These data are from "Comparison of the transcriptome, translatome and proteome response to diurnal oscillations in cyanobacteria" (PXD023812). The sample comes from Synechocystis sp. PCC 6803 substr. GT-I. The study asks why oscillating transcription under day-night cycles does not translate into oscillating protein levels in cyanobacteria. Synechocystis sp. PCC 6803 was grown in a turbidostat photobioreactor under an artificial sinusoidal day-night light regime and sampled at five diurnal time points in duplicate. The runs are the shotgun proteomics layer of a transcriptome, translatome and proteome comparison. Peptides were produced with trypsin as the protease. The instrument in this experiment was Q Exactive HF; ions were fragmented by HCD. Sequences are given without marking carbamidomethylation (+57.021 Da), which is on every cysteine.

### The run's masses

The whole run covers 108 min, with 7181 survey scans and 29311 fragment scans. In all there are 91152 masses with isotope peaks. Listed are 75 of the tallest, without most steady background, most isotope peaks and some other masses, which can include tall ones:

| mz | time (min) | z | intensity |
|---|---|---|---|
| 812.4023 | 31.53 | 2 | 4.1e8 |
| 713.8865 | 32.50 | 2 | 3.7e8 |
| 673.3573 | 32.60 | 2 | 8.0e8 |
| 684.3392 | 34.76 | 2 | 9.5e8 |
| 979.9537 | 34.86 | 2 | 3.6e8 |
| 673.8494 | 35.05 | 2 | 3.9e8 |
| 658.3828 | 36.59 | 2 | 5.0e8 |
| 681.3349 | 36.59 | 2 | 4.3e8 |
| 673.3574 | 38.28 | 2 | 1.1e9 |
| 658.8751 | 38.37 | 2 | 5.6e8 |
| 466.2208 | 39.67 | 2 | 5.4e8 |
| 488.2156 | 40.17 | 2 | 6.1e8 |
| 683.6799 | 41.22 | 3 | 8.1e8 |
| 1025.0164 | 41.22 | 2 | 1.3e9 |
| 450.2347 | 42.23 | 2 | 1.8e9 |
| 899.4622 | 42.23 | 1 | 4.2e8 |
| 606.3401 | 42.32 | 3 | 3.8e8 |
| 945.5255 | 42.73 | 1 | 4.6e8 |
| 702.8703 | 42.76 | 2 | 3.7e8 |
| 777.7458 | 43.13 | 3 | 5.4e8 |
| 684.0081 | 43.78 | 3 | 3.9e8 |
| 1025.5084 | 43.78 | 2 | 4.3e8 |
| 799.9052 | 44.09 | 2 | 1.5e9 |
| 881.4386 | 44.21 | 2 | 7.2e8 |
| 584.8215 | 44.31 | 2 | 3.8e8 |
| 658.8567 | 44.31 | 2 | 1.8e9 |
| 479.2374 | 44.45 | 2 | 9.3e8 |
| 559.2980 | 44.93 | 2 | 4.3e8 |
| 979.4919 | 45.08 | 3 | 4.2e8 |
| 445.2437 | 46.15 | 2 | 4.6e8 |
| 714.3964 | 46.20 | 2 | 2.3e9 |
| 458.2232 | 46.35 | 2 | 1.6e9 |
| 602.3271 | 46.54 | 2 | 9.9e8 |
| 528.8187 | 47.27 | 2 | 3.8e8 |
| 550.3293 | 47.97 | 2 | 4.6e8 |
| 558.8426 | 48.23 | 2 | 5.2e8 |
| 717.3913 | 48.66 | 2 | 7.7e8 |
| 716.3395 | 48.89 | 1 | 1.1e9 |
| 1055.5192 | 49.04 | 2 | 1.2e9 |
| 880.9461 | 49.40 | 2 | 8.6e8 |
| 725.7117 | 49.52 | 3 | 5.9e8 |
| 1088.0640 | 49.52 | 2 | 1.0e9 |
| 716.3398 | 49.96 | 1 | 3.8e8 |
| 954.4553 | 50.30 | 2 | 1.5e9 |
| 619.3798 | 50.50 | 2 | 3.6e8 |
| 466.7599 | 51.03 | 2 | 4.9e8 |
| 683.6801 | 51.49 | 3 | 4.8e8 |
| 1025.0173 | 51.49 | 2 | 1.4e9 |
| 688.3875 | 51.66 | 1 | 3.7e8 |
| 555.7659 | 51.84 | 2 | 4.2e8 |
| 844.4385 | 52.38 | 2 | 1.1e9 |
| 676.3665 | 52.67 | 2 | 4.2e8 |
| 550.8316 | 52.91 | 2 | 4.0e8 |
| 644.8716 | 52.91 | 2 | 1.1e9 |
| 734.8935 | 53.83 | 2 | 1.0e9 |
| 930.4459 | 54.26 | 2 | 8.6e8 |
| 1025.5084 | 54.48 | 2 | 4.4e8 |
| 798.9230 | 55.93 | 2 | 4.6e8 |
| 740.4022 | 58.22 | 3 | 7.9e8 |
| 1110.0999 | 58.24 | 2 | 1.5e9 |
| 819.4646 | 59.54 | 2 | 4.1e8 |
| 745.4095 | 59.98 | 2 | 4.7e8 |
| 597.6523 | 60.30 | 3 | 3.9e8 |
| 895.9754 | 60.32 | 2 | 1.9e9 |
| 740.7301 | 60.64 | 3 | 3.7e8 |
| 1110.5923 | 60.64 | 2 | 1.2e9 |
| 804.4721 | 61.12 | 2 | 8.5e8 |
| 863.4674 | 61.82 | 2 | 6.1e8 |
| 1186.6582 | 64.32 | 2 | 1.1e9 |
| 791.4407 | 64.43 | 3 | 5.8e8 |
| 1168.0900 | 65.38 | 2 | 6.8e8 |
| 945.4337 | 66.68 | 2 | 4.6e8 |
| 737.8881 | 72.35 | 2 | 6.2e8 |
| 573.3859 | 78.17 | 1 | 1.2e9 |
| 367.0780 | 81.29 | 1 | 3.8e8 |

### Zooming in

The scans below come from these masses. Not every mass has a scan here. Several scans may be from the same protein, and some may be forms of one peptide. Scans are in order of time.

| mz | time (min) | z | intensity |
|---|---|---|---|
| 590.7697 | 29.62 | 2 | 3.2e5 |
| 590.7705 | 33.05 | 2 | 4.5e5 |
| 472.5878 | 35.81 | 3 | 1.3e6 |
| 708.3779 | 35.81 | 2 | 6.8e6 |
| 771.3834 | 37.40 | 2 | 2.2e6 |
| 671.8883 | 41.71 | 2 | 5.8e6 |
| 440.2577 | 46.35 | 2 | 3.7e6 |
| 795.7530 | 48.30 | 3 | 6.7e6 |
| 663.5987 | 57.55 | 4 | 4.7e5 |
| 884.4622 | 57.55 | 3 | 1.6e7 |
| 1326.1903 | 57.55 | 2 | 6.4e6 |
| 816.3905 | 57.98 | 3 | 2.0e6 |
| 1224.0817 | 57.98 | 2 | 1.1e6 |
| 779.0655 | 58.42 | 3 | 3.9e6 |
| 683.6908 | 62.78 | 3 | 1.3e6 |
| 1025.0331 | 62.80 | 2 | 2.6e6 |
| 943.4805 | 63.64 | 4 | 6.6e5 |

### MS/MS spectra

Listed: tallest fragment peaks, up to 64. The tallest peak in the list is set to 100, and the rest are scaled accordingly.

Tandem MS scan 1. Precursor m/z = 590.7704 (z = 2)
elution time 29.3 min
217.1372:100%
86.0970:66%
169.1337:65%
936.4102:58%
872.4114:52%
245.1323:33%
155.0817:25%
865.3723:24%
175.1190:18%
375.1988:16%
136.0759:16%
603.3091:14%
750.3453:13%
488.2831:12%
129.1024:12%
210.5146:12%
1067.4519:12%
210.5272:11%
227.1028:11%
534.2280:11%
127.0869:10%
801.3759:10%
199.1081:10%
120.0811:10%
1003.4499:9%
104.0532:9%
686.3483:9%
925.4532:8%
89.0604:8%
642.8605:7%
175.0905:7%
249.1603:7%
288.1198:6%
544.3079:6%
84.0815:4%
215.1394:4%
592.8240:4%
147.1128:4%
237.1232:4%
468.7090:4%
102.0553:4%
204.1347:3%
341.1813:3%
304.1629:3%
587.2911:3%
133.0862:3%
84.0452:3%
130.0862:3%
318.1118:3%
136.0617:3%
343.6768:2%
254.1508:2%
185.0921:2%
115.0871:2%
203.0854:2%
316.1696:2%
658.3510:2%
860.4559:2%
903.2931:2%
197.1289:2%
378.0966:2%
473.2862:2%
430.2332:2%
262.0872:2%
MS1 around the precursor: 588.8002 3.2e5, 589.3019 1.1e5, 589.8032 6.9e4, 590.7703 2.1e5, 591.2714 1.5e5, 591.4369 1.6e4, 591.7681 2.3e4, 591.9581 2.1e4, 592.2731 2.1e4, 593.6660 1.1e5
Annotated peaks: 175.1190 is y1 | 304.1629 is y2 | 375.1988 is y3 | 488.2831 is y4 | 603.3091 is y5 | 750.3453 is y6 | 865.3723 is y7 | 936.4102 is y8 | 468.7090 is y8²⁺ | 1067.4519 is y9 | 534.2280 is y9²⁺ | 245.1323 is b2 | 316.1696 is b3 | 686.3483 is y6-CH4SO | 801.3759 is y7-CH4SO | 872.4114 is y8-CH4SO | 1003.4499 is y9-CH4SO | 217.1372 is a2 | 175.0905 is internal MA-CO | 203.0854 is internal MA | 318.1118 is internal MAD | 378.0966 is internal DM(+15.99)D | 84.0452 is immonium E-H2O | 86.0970 is immonium L/I | 102.0553 is immonium E | 104.0532 is immonium M
Call: IMADM(+15.99)DIAER - 99%
Protein: General secretion pathway protein E (gspE, Q55155)

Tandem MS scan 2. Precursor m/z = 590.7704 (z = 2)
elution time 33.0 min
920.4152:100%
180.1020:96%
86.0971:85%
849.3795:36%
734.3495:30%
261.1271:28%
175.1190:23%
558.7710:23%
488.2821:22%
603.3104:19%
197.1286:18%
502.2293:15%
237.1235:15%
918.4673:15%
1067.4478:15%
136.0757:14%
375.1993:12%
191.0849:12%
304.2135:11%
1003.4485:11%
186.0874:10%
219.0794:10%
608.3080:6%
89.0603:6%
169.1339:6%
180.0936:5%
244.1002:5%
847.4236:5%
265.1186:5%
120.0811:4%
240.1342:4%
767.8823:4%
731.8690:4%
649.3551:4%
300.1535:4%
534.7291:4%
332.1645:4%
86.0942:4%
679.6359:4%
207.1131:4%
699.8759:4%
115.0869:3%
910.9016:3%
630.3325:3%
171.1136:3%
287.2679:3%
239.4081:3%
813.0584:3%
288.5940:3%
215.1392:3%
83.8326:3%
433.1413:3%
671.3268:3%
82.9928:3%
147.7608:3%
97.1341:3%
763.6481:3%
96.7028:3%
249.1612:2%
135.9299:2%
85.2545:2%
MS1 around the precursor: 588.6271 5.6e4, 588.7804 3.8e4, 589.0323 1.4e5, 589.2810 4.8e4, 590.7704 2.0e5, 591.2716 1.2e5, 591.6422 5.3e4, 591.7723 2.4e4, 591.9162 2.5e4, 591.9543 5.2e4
The same precursor as scan 1, but 4 min later. A modification may sit on another residue here, which would move the fragments between the two sites. Shared peaks include scan 1's y1, y3, y4, y5 and y9.
Annotated peaks: 175.1190 is y1 | 375.1993 is y3 | 488.2821 is y4 | 603.3104 is y5 | 734.3495 is y6 | 849.3795 is y7 | 920.4152 is y8 | 1067.4478 is y9 | 261.1271 is b2 | 332.1645 is b3 | 1003.4485 is y9-CH4SO | 197.1286 is b2-CH4SO | 558.7710 is p-CH4SO²⁺ | 191.0849 is internal M(+15.99)A-CO | 219.0794 is internal M(+15.99)A | 300.1535 is internal DIA | 433.1413 is internal ADMD | 86.0971 is immonium L/I
Call: IM(+15.99)ADMDIAER - 99%
Protein: General secretion pathway protein E (gspE, Q55155)

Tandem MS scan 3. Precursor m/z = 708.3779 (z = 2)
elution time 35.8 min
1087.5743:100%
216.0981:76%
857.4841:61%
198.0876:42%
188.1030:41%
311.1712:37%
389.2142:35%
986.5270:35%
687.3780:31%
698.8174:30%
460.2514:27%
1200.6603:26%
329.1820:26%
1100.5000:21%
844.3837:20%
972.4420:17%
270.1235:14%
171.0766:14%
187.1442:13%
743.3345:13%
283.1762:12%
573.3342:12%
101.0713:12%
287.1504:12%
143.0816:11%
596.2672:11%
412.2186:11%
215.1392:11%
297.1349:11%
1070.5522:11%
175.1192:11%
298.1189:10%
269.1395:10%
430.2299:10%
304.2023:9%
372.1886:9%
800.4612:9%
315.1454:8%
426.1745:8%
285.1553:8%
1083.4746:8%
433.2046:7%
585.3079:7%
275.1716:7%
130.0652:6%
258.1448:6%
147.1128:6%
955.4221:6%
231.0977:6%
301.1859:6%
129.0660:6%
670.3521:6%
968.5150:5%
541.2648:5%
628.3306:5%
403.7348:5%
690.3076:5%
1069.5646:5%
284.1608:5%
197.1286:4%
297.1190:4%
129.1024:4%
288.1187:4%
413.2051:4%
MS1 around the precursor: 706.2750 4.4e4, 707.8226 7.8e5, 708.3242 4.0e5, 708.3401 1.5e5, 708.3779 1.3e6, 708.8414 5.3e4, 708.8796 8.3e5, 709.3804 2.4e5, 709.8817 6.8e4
Annotated peaks: 147.1128 is y1 | 275.1716 is y2 | 389.2142 is y3 | 460.2514 is y4 | 573.3342 is y5 | 687.3780 is y6 | 800.4612 is y7 | 857.4841 is y8 | 986.5270 is y9 | 1087.5743 is y10 | 1200.6603 is y11 | 216.0981 is b2 | 329.1820 is b3 | 430.2299 is b4 | 129.1024 is y1-H2O | 258.1448 is y2-NH3 | 372.1886 is y3-NH3 | 670.3521 is y6-NH3 | 968.5150 is y9-H2O | 1069.5646 is y10-H2O | 1070.5522 is y10-NH3 | 198.0876 is b2-H2O | 311.1712 is b3-H2O | 412.2186 is b4-H2O | 413.2051 is b4-NH3 | 541.2648 is b5-H2O | 188.1030 is a2 | 301.1859 is a3 | 187.1442 is internal TI-CO | 197.1286 is internal TI-H2O | 215.1392 is internal TI | 231.0977 is internal TE | 285.1553 is internal GIN | 288.1187 is internal TEG | 101.0713 is immonium Q
Call: NTITEGINLANQK - 99%
Protein: Sll1033 protein (sll1033, P72756)
Probably mixed in: QWQQTFYEER, 2+, precursor 707.82. Ions: 175.1192 is y1 | 315.1454 is b2 | 433.2046 is y3 | 596.2672 is y4 | 743.3345 is y5 | 844.3837 is y6 | 972.4420 is y7 | 1100.5000 is y8

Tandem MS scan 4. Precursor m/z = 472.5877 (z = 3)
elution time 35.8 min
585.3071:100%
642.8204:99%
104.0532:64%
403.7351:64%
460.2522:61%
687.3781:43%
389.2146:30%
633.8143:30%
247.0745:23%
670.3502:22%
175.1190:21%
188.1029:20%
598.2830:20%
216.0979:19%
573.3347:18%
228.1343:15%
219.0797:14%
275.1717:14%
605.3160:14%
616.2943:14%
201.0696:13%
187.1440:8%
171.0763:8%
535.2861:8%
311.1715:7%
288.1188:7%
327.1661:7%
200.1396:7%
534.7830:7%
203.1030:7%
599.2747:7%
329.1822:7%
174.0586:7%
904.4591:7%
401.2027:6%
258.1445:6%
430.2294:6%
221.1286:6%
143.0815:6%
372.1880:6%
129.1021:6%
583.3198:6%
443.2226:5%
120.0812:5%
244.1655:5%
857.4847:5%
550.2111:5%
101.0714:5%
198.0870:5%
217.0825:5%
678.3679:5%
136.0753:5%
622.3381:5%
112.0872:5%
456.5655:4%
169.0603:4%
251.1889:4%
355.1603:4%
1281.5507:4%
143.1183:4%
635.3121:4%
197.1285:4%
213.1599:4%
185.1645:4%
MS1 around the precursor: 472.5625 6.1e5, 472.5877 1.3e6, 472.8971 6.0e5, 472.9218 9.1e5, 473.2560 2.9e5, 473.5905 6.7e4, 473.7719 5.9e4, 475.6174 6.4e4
Same neutral mass as scan 3, at another charge and at about the same time. Recurring here: scan 3's b3, b4, y2, y3, y4, y5, y6 and y8.
Annotated peaks: 275.1717 is y2 | 389.2146 is y3 | 460.2522 is y4 | 573.3347 is y5 | 687.3781 is y6 | 857.4847 is y8 | 216.0979 is b2 | 329.1822 is b3 | 430.2294 is b4 | 616.2943 is b6 | 129.1021 is y1-H2O | 258.1445 is y2-NH3 | 372.1880 is y3-NH3 | 443.2226 is y4-NH3 | 670.3502 is y6-NH3 | 535.2861 is y10-H2O²⁺ | 198.0870 is b2-H2O | 311.1715 is b3-H2O | 598.2830 is b6-H2O | 188.1029 is a2 | 288.1188 is internal TEG | 401.2027 is internal ITEG | 101.0714 is immonium Q
Call: NTITEGINLANQK - 99%
Protein: Sll1033 protein (sll1033, P72756)

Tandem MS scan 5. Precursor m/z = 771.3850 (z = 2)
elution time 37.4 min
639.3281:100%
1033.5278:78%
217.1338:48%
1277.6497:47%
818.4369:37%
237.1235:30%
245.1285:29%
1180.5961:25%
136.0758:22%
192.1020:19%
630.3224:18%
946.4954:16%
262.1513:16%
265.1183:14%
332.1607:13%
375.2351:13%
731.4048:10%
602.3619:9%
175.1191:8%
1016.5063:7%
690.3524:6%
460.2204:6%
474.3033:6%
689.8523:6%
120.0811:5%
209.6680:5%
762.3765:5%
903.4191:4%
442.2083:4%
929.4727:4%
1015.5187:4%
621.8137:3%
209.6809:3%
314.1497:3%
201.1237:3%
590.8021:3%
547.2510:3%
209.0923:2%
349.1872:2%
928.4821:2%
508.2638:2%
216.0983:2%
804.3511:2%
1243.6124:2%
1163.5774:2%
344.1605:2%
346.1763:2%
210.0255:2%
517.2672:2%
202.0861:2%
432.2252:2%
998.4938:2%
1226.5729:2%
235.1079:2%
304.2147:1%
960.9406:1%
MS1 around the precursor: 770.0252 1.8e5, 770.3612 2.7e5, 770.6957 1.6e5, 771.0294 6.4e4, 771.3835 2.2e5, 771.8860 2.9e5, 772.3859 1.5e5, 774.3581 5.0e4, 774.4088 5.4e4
Annotated peaks: 175.1191 is y1 | 262.1513 is y2 | 375.2351 is y3 | 474.3033 is y4 | 602.3619 is y5 | 731.4048 is y6 | 818.4369 is y7 | 946.4954 is y8 | 1033.5278 is y9 | 517.2672 is y9²⁺ | 1180.5961 is y10 | 590.8021 is y10²⁺ | 1277.6497 is y11 | 639.3281 is y11²⁺ | 689.8523 is y12²⁺ | 265.1183 is b2 | 928.4821 is y8-H2O | 929.4727 is y8-NH3 | 1015.5187 is y9-H2O | 1016.5063 is y9-NH3 | 508.2638 is y9-H2O²⁺ | 1163.5774 is y10-NH3 | 630.3224 is y11-H2O²⁺ | 344.1605 is b3-H2O | 237.1235 is a2 | 762.3765 is p-H2O²⁺ | 201.1237 is internal IS | 216.0983 is internal SQ | 217.1338 is internal PF-CO | 235.1079 is internal FS | 245.1285 is internal PF | 314.1497 is internal PFS-H2O | 332.1607 is internal PFS | 346.1763 is internal TPF | 460.2204 is internal PFSQ | 547.2510 is internal PFSQS | 120.0811 is immonium F | 136.0758 is immonium Y | 690.3524 is y12²⁺ iso1
Call: YTPFSQSEQVISR - 99%
Protein: Sll0314 protein (sll0314, Q55648)

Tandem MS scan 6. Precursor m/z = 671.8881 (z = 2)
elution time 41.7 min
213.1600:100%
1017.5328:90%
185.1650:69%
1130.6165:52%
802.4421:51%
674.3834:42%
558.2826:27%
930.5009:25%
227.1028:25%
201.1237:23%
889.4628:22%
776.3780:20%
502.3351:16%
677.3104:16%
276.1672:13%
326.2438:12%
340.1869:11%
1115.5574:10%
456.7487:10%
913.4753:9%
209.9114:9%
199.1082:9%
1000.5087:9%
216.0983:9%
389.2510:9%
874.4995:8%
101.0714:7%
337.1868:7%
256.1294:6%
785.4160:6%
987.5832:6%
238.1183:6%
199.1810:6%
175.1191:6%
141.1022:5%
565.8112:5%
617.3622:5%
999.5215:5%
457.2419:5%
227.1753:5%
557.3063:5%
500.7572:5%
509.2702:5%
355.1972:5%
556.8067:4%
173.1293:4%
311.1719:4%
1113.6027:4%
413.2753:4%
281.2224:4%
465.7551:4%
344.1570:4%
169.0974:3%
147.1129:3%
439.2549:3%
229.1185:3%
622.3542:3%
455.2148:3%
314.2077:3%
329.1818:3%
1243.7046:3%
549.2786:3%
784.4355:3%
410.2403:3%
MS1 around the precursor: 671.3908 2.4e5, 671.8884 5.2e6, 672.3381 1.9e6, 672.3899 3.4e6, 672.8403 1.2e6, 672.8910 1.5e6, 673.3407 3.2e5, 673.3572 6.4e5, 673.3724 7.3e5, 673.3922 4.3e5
Annotated peaks: 175.1191 is y1 | 276.1672 is y2 | 389.2510 is y3 | 502.3351 is y4 | 617.3622 is y5 | 674.3834 is y6 | 802.4421 is y7 | 930.5009 is y8 | 465.7551 is y8²⁺ | 1017.5328 is y9 | 509.2702 is y9²⁺ | 1130.6165 is y10 | 565.8112 is y10²⁺ | 1243.7046 is y11 | 622.3542 is y11²⁺ | 213.1600 is b2 | 326.2438 is b3 | 413.2753 is b4 | 329.1818 is y6-NH3²⁺ | 784.4355 is y7-H2O | 785.4160 is y7-NH3 | 913.4753 is y8-NH3 | 456.7487 is y8-H2O²⁺ | 457.2419 is y8-NH3²⁺ | 999.5215 is y9-H2O | 1000.5087 is y9-NH3 | 500.7572 is y9-NH3²⁺ | 556.8067 is y10-H2O²⁺ | 185.1650 is a2 | 173.1293 is internal LS-CO | 199.1810 is internal LL-CO | 201.1237 is internal LS | 216.0983 is internal SQ | 227.1753 is internal LL | 314.2077 is internal LLS | 344.1570 is internal SQQ | 101.0714 is immonium Q | 557.3063 is y10-H2O²⁺ iso1
Call: VLLSQQGDLLTR - 99%
Protein: Sll1033 protein (sll1033, P72756)
Probably mixed in: DLPEIVAQDSEK, 2+, precursor 672.34. Ions: 147.1129 is y1 | 229.1185 is b2 | 455.2148 is b4 | 677.3104 is y6 | 776.3780 is y7 | 889.4628 is y8 | 1115.5574 is y10

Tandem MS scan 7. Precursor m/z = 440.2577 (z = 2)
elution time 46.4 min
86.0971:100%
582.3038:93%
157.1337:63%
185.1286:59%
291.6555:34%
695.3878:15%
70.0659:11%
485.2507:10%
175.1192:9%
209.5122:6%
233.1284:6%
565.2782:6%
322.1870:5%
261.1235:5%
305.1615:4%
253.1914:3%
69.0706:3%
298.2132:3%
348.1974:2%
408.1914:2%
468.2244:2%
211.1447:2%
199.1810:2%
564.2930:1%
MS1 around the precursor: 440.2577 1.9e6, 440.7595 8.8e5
Annotated peaks: 175.1192 is y1 | 322.1870 is y2 | 485.2507 is y3 | 582.3038 is y4 | 291.6555 is y4²⁺ | 695.3878 is y5 | 348.1974 is y5²⁺ | 185.1286 is b2 | 298.2132 is b3 | 305.1615 is y2-NH3 | 468.2244 is y3-NH3 | 564.2930 is y4-H2O | 565.2782 is y4-NH3 | 157.1337 is a2 | 211.1447 is internal IP | 233.1284 is internal PY-CO | 261.1235 is internal PY | 408.1914 is internal PYF | 70.0659 is immonium P | 86.0971 is immonium L/I
Call: AIIPYFR - 99%
Protein: Sll1033 protein (sll1033, P72756)

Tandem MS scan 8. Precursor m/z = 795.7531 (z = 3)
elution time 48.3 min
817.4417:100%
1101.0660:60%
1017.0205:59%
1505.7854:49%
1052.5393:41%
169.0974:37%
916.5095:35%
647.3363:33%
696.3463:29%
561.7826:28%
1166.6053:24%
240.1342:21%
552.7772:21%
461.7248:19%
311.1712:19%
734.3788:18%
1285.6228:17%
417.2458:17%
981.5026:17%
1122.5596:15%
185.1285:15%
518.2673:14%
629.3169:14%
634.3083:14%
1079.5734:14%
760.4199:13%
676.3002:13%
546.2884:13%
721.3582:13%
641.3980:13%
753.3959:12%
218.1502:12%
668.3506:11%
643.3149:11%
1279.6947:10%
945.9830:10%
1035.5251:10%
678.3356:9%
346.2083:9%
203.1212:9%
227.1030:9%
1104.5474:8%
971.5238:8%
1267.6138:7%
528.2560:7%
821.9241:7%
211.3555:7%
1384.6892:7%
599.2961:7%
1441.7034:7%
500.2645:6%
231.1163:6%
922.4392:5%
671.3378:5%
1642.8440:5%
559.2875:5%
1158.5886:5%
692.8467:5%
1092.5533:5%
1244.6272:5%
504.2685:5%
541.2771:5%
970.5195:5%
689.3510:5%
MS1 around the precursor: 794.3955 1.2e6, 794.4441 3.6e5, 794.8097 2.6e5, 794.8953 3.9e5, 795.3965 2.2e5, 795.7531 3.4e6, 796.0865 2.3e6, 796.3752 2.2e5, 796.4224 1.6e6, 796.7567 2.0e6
Annotated peaks: 218.1502 is y2 | 346.2083 is y3 | 417.2458 is y4 | 546.2884 is y5 | 647.3363 is y6 | 760.4199 is y7 | 817.4417 is y8 | 916.5095 is y9 | 1079.5734 is y10 | 1166.6053 is y11 | 1279.6947 is y12 | 1505.7854 is y14 | 753.3959 is y14²⁺ | 1642.8440 is y15 | 821.9241 is y15²⁺ | 945.9830 is y17²⁺ | 981.5026 is y18²⁺ | 1017.0205 is y19²⁺ | 1052.5393 is y20²⁺ | 1101.0660 is y21²⁺ | 734.3788 is y21³⁺ | 185.1285 is b2 | 1092.5533 is y21-NH3²⁺ | 169.0974 is internal PA | 227.1030 is internal PE | 240.1342 is internal PAA | 311.1712 is internal PAAA | 559.2875 is internal PAAAFT | 689.3510 is internal PEISYV
Call: AIPAAAFTHPEISYVGLTEAQAK - 99%
Protein: Dihydrolipoyl dehydrogenase (lpdA, P72740)

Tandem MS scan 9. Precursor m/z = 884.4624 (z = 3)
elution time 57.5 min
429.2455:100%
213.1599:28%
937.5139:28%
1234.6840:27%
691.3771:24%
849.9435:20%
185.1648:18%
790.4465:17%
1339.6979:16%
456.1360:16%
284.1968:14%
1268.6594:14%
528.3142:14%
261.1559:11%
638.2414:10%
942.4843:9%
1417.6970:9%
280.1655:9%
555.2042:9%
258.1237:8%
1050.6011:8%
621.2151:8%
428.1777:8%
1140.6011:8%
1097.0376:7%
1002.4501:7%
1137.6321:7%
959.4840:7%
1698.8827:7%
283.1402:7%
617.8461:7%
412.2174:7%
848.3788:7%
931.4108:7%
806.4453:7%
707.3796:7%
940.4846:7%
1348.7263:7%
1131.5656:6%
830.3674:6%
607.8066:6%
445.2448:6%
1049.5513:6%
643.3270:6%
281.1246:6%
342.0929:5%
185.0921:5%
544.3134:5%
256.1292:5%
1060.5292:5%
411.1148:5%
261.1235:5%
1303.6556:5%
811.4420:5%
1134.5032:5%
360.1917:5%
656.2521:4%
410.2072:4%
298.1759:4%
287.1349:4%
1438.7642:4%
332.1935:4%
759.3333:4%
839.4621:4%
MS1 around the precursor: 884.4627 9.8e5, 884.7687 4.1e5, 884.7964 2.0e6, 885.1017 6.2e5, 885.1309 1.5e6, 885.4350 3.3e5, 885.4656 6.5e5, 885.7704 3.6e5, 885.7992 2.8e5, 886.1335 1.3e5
Annotated peaks: 261.1559 is y2 | 332.1935 is y3 | 429.2455 is y4 | 528.3142 is y5 | 691.3771 is y6 | 790.4465 is y7 | 937.5139 is y8 | 1050.6011 is y9 | 1137.6321 is y10 | 1234.6840 is y11 | 617.8461 is y11²⁺ | 1348.7263 is y12 | 213.1599 is b2 | 284.1968 is b3 | 959.4840 is b9 | 1060.5292 is b10 | 1131.5656 is b11 | 1303.6556 is b13 | 1417.6970 is b14 | 412.2174 is y4-NH3 | 185.1648 is a2 | 185.0921 is internal PS | 256.1292 is internal APS | 280.1655 is internal PSL-H2O | 283.1402 is internal ANP | 287.1349 is internal TAN | 298.1759 is internal PSL | 360.1917 is internal YVP | 410.2072 is internal FVY | 428.1777 is internal PSQD | 445.2448 is internal PSLF | 544.3134 is internal PSLFV | 707.3796 is internal PSLFVY
Call: IVAPSQDTFTATANPSLFVYVPANK - 99%
Protein: Sll1891 protein (sll1891, P74109)

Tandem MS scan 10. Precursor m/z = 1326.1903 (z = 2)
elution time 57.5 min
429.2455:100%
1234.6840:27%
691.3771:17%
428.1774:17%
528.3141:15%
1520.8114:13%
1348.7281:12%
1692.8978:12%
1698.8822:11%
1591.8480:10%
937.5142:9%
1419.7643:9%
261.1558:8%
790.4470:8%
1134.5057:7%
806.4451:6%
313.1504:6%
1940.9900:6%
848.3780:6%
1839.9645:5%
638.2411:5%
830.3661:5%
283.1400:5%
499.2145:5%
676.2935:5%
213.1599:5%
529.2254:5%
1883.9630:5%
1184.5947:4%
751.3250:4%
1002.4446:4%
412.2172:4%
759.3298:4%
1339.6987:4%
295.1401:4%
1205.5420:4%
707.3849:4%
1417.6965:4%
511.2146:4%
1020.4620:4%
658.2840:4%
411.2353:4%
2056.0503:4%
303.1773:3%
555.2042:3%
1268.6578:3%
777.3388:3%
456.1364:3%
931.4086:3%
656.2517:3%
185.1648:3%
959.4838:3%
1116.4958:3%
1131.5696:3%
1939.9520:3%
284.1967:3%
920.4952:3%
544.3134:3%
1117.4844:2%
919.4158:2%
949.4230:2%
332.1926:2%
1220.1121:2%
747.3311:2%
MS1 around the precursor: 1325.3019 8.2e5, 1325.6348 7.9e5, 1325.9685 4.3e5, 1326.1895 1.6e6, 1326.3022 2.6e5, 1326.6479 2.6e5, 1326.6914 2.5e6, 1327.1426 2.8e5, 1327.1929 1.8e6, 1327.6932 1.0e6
Same neutral mass as scan 9, at another charge and at about the same time. Recurring here: that scan's y3, y4, y5, y6, y7, y8, y11 and y12.
Annotated peaks: 261.1558 is y2 | 332.1926 is y3 | 429.2455 is y4 | 528.3141 is y5 | 691.3771 is y6 | 790.4470 is y7 | 937.5142 is y8 | 1234.6840 is y11 | 1348.7281 is y12 | 1419.7643 is y13 | 1520.8114 is y14 | 1591.8480 is y15 | 1692.8978 is y16 | 1839.9645 is y17 | 2056.0503 is y19 | 1184.5947 is y22²⁺ | 1220.1121 is y23²⁺ | 213.1599 is b2 | 284.1967 is b3 | 959.4838 is b9 | 1131.5696 is b11 | 1417.6965 is b14 | 411.2353 is y4-H2O | 412.2172 is y4-NH3 | 185.1648 is a2 | 283.1400 is internal ANP | 295.1401 is internal PSQ-H2O | 313.1504 is internal PSQ | 428.1774 is internal PSQD | 529.2254 is internal PSQDT | 544.3134 is internal PSLFV | 676.2935 is internal PSQDTF
Call: IVAPSQDTFTATANPSLFVYVPANK - 99%
Protein: Sll1891 protein (sll1891, P74109)

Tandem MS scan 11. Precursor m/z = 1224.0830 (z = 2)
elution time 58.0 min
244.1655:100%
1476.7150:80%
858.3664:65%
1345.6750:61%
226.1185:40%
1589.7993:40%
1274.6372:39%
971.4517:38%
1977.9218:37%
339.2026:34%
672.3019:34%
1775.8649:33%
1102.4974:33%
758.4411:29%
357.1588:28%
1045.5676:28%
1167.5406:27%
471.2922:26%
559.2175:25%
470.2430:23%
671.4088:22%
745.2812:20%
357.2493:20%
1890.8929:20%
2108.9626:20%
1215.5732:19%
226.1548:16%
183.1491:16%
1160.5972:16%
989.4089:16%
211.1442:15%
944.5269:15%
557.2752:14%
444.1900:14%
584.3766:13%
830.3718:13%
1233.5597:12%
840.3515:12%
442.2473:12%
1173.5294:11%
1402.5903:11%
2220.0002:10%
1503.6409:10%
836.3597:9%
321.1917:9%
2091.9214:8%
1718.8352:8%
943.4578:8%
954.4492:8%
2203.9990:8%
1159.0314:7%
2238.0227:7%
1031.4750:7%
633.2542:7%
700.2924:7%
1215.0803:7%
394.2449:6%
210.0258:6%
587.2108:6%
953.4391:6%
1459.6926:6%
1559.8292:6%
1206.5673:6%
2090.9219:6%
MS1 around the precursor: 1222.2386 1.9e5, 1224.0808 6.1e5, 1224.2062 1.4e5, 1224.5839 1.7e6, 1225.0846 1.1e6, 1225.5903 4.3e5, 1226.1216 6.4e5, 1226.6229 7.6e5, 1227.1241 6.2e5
Annotated peaks: 244.1655 is y2 | 357.2493 is y3 | 471.2922 is y4 | 584.3766 is y5 | 671.4088 is y6 | 758.4411 is y7 | 944.5269 is y8 | 1045.5676 is y9 | 1160.5972 is y10 | 1274.6372 is y11 | 1345.6750 is y12 | 1476.7150 is y13 | 1589.7993 is y14 | 1718.8352 is y15 | 1775.8649 is y16 | 1890.8929 is y17 | 1977.9218 is y18 | 2108.9626 is y19 | 1167.5406 is y21²⁺ | 211.1442 is b2 | 339.2026 is b3 | 470.2430 is b4 | 557.2752 is b5 | 672.3019 is b6 | 858.3664 is b8 | 971.4517 is b9 | 1102.4974 is b10 | 1173.5294 is b11 | 1402.5903 is b13 | 1503.6409 is b14 | 2090.9219 is b19 | 2203.9990 is b20 | 226.1548 is y2-H2O | 1459.6926 is y13-NH3 | 2091.9214 is y19-NH3 | 2220.0002 is y20-NH3 | 1159.0314 is y21-NH3²⁺ | 321.1917 is b3-H2O | 840.3515 is b8-H2O | 953.4391 is b9-H2O | 183.1491 is a2 | 442.2473 is a4 | 830.3718 is a8 | 943.4578 is a9 | 1215.0803 is p-H2O²⁺ | 1215.5732 is p-NH3²⁺ | 226.1185 is internal PQ | 357.1588 is internal PQM | 444.1900 is internal PQMS | 559.2175 is internal PQMSD
Call: LPQMSDGEIMANDTWSSLNLPK - 99%
Protein: Sll1033 protein (sll1033, P72756)

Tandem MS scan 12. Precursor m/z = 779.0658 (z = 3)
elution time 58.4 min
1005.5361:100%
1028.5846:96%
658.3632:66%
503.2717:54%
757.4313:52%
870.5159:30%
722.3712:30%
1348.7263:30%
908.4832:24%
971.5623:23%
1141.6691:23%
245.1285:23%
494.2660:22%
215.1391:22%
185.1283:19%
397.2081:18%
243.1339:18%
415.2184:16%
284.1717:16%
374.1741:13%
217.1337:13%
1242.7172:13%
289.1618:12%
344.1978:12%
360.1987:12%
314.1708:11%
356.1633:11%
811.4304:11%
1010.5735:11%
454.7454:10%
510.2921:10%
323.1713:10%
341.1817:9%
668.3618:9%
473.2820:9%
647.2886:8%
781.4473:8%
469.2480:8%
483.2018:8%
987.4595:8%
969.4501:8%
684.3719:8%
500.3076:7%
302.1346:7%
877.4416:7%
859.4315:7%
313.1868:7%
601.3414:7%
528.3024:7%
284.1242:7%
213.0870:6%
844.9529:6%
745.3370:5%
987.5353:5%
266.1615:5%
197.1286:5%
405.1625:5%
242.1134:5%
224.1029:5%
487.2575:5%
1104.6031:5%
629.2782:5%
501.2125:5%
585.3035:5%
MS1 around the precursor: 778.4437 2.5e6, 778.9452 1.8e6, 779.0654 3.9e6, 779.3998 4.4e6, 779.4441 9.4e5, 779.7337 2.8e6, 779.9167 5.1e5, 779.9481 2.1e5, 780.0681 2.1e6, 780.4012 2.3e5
Annotated peaks: 284.1717 is y2 | 811.4304 is y7 | 908.4832 is y8 | 454.7454 is y8²⁺ | 1005.5361 is y9 | 503.2717 is y9²⁺ | 1104.6031 is y10 | 1348.7263 is y12 | 844.9529 is y16²⁺ | 243.1339 is b2 | 374.1741 is b3 | 487.2575 is b4 | 647.2886 is b5 | 987.4595 is b9 | 266.1615 is y2-H2O | 356.1633 is b3-H2O | 469.2480 is b4-H2O | 629.2782 is b5-H2O | 969.4501 is b9-H2O | 215.1391 is a2 | 224.1029 is internal PGS-H2O | 242.1134 is internal PGS | 341.1817 is internal PGSV | 344.1978 is internal VPF | 397.2081 is internal PGIE | 405.1625 is internal MLC | 510.2921 is internal PGIEI | 585.3035 is internal PGSVPF
Call: EIMLCPGSVPFVPPGIEIDHK - 99%
Protein: Dihydrolipoyl dehydrogenase (lpdA, P72740)
Probably mixed in: LAETLGTLVGQLAGGR, 2+, precursor 778.44. Ions: 185.1283 is b2 | 289.1618 is y3 | 314.1708 is b3 | 360.1987 is y4 | 415.2184 is b4 | 473.2820 is y5 | 528.3024 is b5 | 601.3414 is y6 | 658.3632 is y7 | 757.4313 is y8 | 870.5159 is y9 | 971.5623 is y10 | 1028.5846 is y11 | 1141.6691 is y12 | 1242.7172 is y13

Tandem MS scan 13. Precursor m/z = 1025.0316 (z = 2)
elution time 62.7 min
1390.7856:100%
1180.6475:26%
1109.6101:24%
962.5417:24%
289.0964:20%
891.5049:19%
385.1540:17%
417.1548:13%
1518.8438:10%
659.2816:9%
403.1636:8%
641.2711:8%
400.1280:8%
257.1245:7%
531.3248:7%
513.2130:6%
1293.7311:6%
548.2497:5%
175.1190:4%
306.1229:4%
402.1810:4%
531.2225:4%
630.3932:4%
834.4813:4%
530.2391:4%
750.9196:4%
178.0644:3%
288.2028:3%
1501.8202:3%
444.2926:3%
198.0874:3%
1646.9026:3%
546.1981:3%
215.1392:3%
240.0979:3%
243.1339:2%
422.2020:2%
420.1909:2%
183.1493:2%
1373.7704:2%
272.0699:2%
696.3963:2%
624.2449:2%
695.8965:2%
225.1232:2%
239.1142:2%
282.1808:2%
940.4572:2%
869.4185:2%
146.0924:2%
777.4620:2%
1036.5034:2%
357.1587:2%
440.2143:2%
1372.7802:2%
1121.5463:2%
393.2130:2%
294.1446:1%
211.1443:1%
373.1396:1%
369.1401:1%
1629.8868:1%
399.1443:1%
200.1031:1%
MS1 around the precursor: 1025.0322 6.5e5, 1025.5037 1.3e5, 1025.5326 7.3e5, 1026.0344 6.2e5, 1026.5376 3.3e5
Annotated peaks: 175.1190 is y1 | 288.2028 is y2 | 444.2926 is y4 | 531.3248 is y5 | 630.3932 is y6 | 777.4620 is y7 | 834.4813 is y8 | 891.5049 is y9 | 962.5417 is y10 | 1109.6101 is y11 | 1180.6475 is y12 | 1293.7311 is y13 | 1390.7856 is y14 | 695.8965 is y14²⁺ | 1518.8438 is y15 | 1646.9026 is y16 | 243.1339 is b2 | 403.1636 is b3 | 531.2225 is b4 | 659.2816 is b5 | 869.4185 is b7 | 940.4572 is b8 | 1372.7802 is y14-H2O | 1501.8202 is y15-NH3 | 750.9196 is y15-H2O²⁺ | 1629.8868 is y16-NH3 | 225.1232 is b2-H2O | 385.1540 is b3-H2O | 513.2130 is b4-H2O | 641.2711 is b5-H2O | 215.1392 is a2 | 183.1493 is internal PI-CO | 211.1443 is internal PI | 257.1245 is internal QQ | 282.1808 is internal PIA | 289.0964 is internal CQ | 402.1810 is internal LCQ | 417.1548 is internal CQQ | 530.2391 is internal LCQQ | 696.3963 is y14²⁺ iso1
Call: ELCQQPIAFAGGFVSGVLR - 99%
Protein: UPF0426 protein ssl0294 (ssl0294, P74786)

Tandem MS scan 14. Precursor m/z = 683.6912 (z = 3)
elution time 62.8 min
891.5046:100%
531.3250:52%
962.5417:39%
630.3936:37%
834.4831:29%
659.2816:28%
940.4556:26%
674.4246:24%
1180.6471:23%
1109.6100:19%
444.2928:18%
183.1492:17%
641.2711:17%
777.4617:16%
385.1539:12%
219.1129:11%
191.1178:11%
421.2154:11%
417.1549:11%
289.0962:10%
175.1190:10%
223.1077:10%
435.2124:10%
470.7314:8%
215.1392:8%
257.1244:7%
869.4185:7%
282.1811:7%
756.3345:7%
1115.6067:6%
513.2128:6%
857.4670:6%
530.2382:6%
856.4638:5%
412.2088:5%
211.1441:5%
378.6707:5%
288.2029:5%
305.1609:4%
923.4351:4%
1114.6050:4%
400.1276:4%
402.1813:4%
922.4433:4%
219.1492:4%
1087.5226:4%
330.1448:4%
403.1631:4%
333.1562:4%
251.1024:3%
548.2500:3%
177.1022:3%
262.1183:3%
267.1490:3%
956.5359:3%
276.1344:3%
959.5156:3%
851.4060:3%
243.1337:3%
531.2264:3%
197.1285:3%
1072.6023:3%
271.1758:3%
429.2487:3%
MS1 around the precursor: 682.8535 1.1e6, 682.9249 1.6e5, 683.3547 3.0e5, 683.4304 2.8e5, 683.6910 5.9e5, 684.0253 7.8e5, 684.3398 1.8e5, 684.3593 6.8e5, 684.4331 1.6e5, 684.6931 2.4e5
Same neutral mass as scan 13, in a different charge state and at about the same time. Shared peaks include that scan's y5, y6, y7, y8, y9, y10, y11 and y12.
Annotated peaks: 175.1190 is y1 | 288.2029 is y2 | 444.2928 is y4 | 531.3250 is y5 | 630.3936 is y6 | 777.4617 is y7 | 834.4831 is y8 | 891.5046 is y9 | 962.5417 is y10 | 1109.6100 is y11 | 1180.6471 is y12 | 243.1337 is b2 | 403.1631 is b3 | 531.2264 is b4 | 659.2816 is b5 | 756.3345 is b6 | 869.4185 is b7 | 940.4556 is b8 | 1087.5226 is b9 | 271.1758 is y2-NH3 | 385.1539 is b3-H2O | 513.2128 is b4-H2O | 641.2711 is b5-H2O | 851.4060 is b7-H2O | 922.4433 is b8-H2O | 923.4351 is b8-NH3 | 215.1392 is a2 | 183.1492 is internal PI-CO | 191.1178 is internal AF-CO | 211.1441 is internal PI | 219.1129 is internal AF | 257.1244 is internal QQ | 262.1183 is internal GGF | 276.1344 is internal FAG | 282.1811 is internal PIA | 289.0962 is internal CQ | 333.1562 is internal FAGG | 402.1813 is internal LCQ | 417.1549 is internal CQQ | 429.2487 is internal PIAF | 530.2382 is internal LCQQ
Call: ELCQQPIAFAGGFVSGVLR - 99%
Protein: UPF0426 protein ssl0294 (ssl0294, P74786)

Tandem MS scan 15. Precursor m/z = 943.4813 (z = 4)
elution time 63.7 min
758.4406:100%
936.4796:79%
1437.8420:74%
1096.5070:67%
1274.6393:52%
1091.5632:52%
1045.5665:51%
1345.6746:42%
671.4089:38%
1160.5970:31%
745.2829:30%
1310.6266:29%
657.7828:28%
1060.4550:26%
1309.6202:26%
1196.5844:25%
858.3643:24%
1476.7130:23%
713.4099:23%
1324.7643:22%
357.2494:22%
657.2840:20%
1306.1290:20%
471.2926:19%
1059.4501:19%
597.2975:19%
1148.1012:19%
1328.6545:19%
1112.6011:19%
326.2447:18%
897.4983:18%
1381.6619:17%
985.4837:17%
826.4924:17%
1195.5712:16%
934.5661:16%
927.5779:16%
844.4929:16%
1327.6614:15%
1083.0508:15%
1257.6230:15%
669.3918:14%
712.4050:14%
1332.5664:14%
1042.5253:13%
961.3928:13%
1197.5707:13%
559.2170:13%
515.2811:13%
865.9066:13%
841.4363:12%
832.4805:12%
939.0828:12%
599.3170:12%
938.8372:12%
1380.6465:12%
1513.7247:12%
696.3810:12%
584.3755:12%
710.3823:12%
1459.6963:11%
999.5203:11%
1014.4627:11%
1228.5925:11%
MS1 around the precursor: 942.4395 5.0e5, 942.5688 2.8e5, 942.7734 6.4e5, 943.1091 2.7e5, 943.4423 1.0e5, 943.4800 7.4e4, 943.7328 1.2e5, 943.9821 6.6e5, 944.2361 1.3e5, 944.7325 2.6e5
Against scan 11, the neutral mass is about 1323.74 Da heavier. Recurring here: scan 11's y5, y6, y7, y9, y10, y11, y12 and y13.
Annotated peaks: 357.2494 is y3 | 471.2926 is y4 | 584.3755 is y5 | 671.4089 is y6 | 758.4406 is y7 | 1045.5665 is y9 | 1160.5970 is y10 | 1274.6393 is y11 | 1345.6746 is y12 | 1476.7130 is y13 | 326.2447 is b3 | 669.3918 is b6 | 841.4363 is b8 | 1324.7643 is b12 | 1437.8420 is b13 | 897.4983 is b16²⁺ | 1091.5632 is b20²⁺ | 1148.1012 is b21²⁺ | 1327.6614 is y12-H2O | 1328.6545 is y12-NH3 | 1459.6963 is y13-NH3 | 1083.0508 is b20-NH3²⁺ | 559.2170 is internal PQMSD
Call: VLLSQQGDLLTRLPQMSDGEIMANDTWSSLNLPK - 99%
Protein: Sll1033 protein (sll1033, P72756)

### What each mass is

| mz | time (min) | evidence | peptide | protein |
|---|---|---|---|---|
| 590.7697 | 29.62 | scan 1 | IMADM(+15.99)DIAER | gspE |
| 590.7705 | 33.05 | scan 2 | IM(+15.99)ADMDIAER | gspE |
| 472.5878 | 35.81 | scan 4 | NTITEGINLANQK | Sll1033 protein (P72756) |
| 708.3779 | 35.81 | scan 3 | NTITEGINLANQK | Sll1033 protein (P72756) |
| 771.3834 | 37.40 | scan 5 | YTPFSQSEQVISR | Sll0314 protein (Q55648) |
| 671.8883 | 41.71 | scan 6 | VLLSQQGDLLTR | Sll1033 protein (P72756) |
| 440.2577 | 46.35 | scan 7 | AIIPYFR | Sll1033 protein (P72756) |
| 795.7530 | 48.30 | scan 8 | AIPAAAFTHPEISYVGLTEAQAK | lpdA |
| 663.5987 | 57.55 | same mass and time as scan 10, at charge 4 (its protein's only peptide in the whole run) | IVAPSQDTFTATANPSLFVYVPANK | Sll1891 protein (P74109) (rests on one peptide) |
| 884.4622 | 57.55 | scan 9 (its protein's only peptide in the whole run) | IVAPSQDTFTATANPSLFVYVPANK | Sll1891 protein (P74109) (rests on one peptide) |
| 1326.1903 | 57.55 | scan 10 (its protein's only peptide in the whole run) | IVAPSQDTFTATANPSLFVYVPANK | Sll1891 protein (P74109) (rests on one peptide) |
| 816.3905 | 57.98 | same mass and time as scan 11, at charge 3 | LPQMSDGEIMANDTWSSLNLPK | Sll1033 protein (P72756) |
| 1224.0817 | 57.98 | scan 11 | LPQMSDGEIMANDTWSSLNLPK | Sll1033 protein (P72756) |
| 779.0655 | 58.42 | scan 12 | EIMLCPGSVPFVPPGIEIDHK | lpdA |
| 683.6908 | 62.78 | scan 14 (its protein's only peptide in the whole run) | ELCQQPIAFAGGFVSGVLR | ssl0294 (rests on one peptide) |
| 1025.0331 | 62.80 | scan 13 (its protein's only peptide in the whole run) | ELCQQPIAFAGGFVSGVLR | ssl0294 (rests on one peptide) |
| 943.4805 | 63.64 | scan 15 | VLLSQQGDLLTRLPQMSDGEIMANDTWSSLNLPK | Sll1033 protein (P72756) |

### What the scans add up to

- Scans 3, 4, 6, 7, 11 and 15: 5 peptides of Sll1033 protein (sll1033, P72756). These scans cover residues 134-174 and 479-491 of its 668 residues.
- Scans 8 and 12: 2 peptides of Dihydrolipoyl dehydrogenase (lpdA, P72740). These scans cover residues 142-162 and 356-378 of its 474 residues.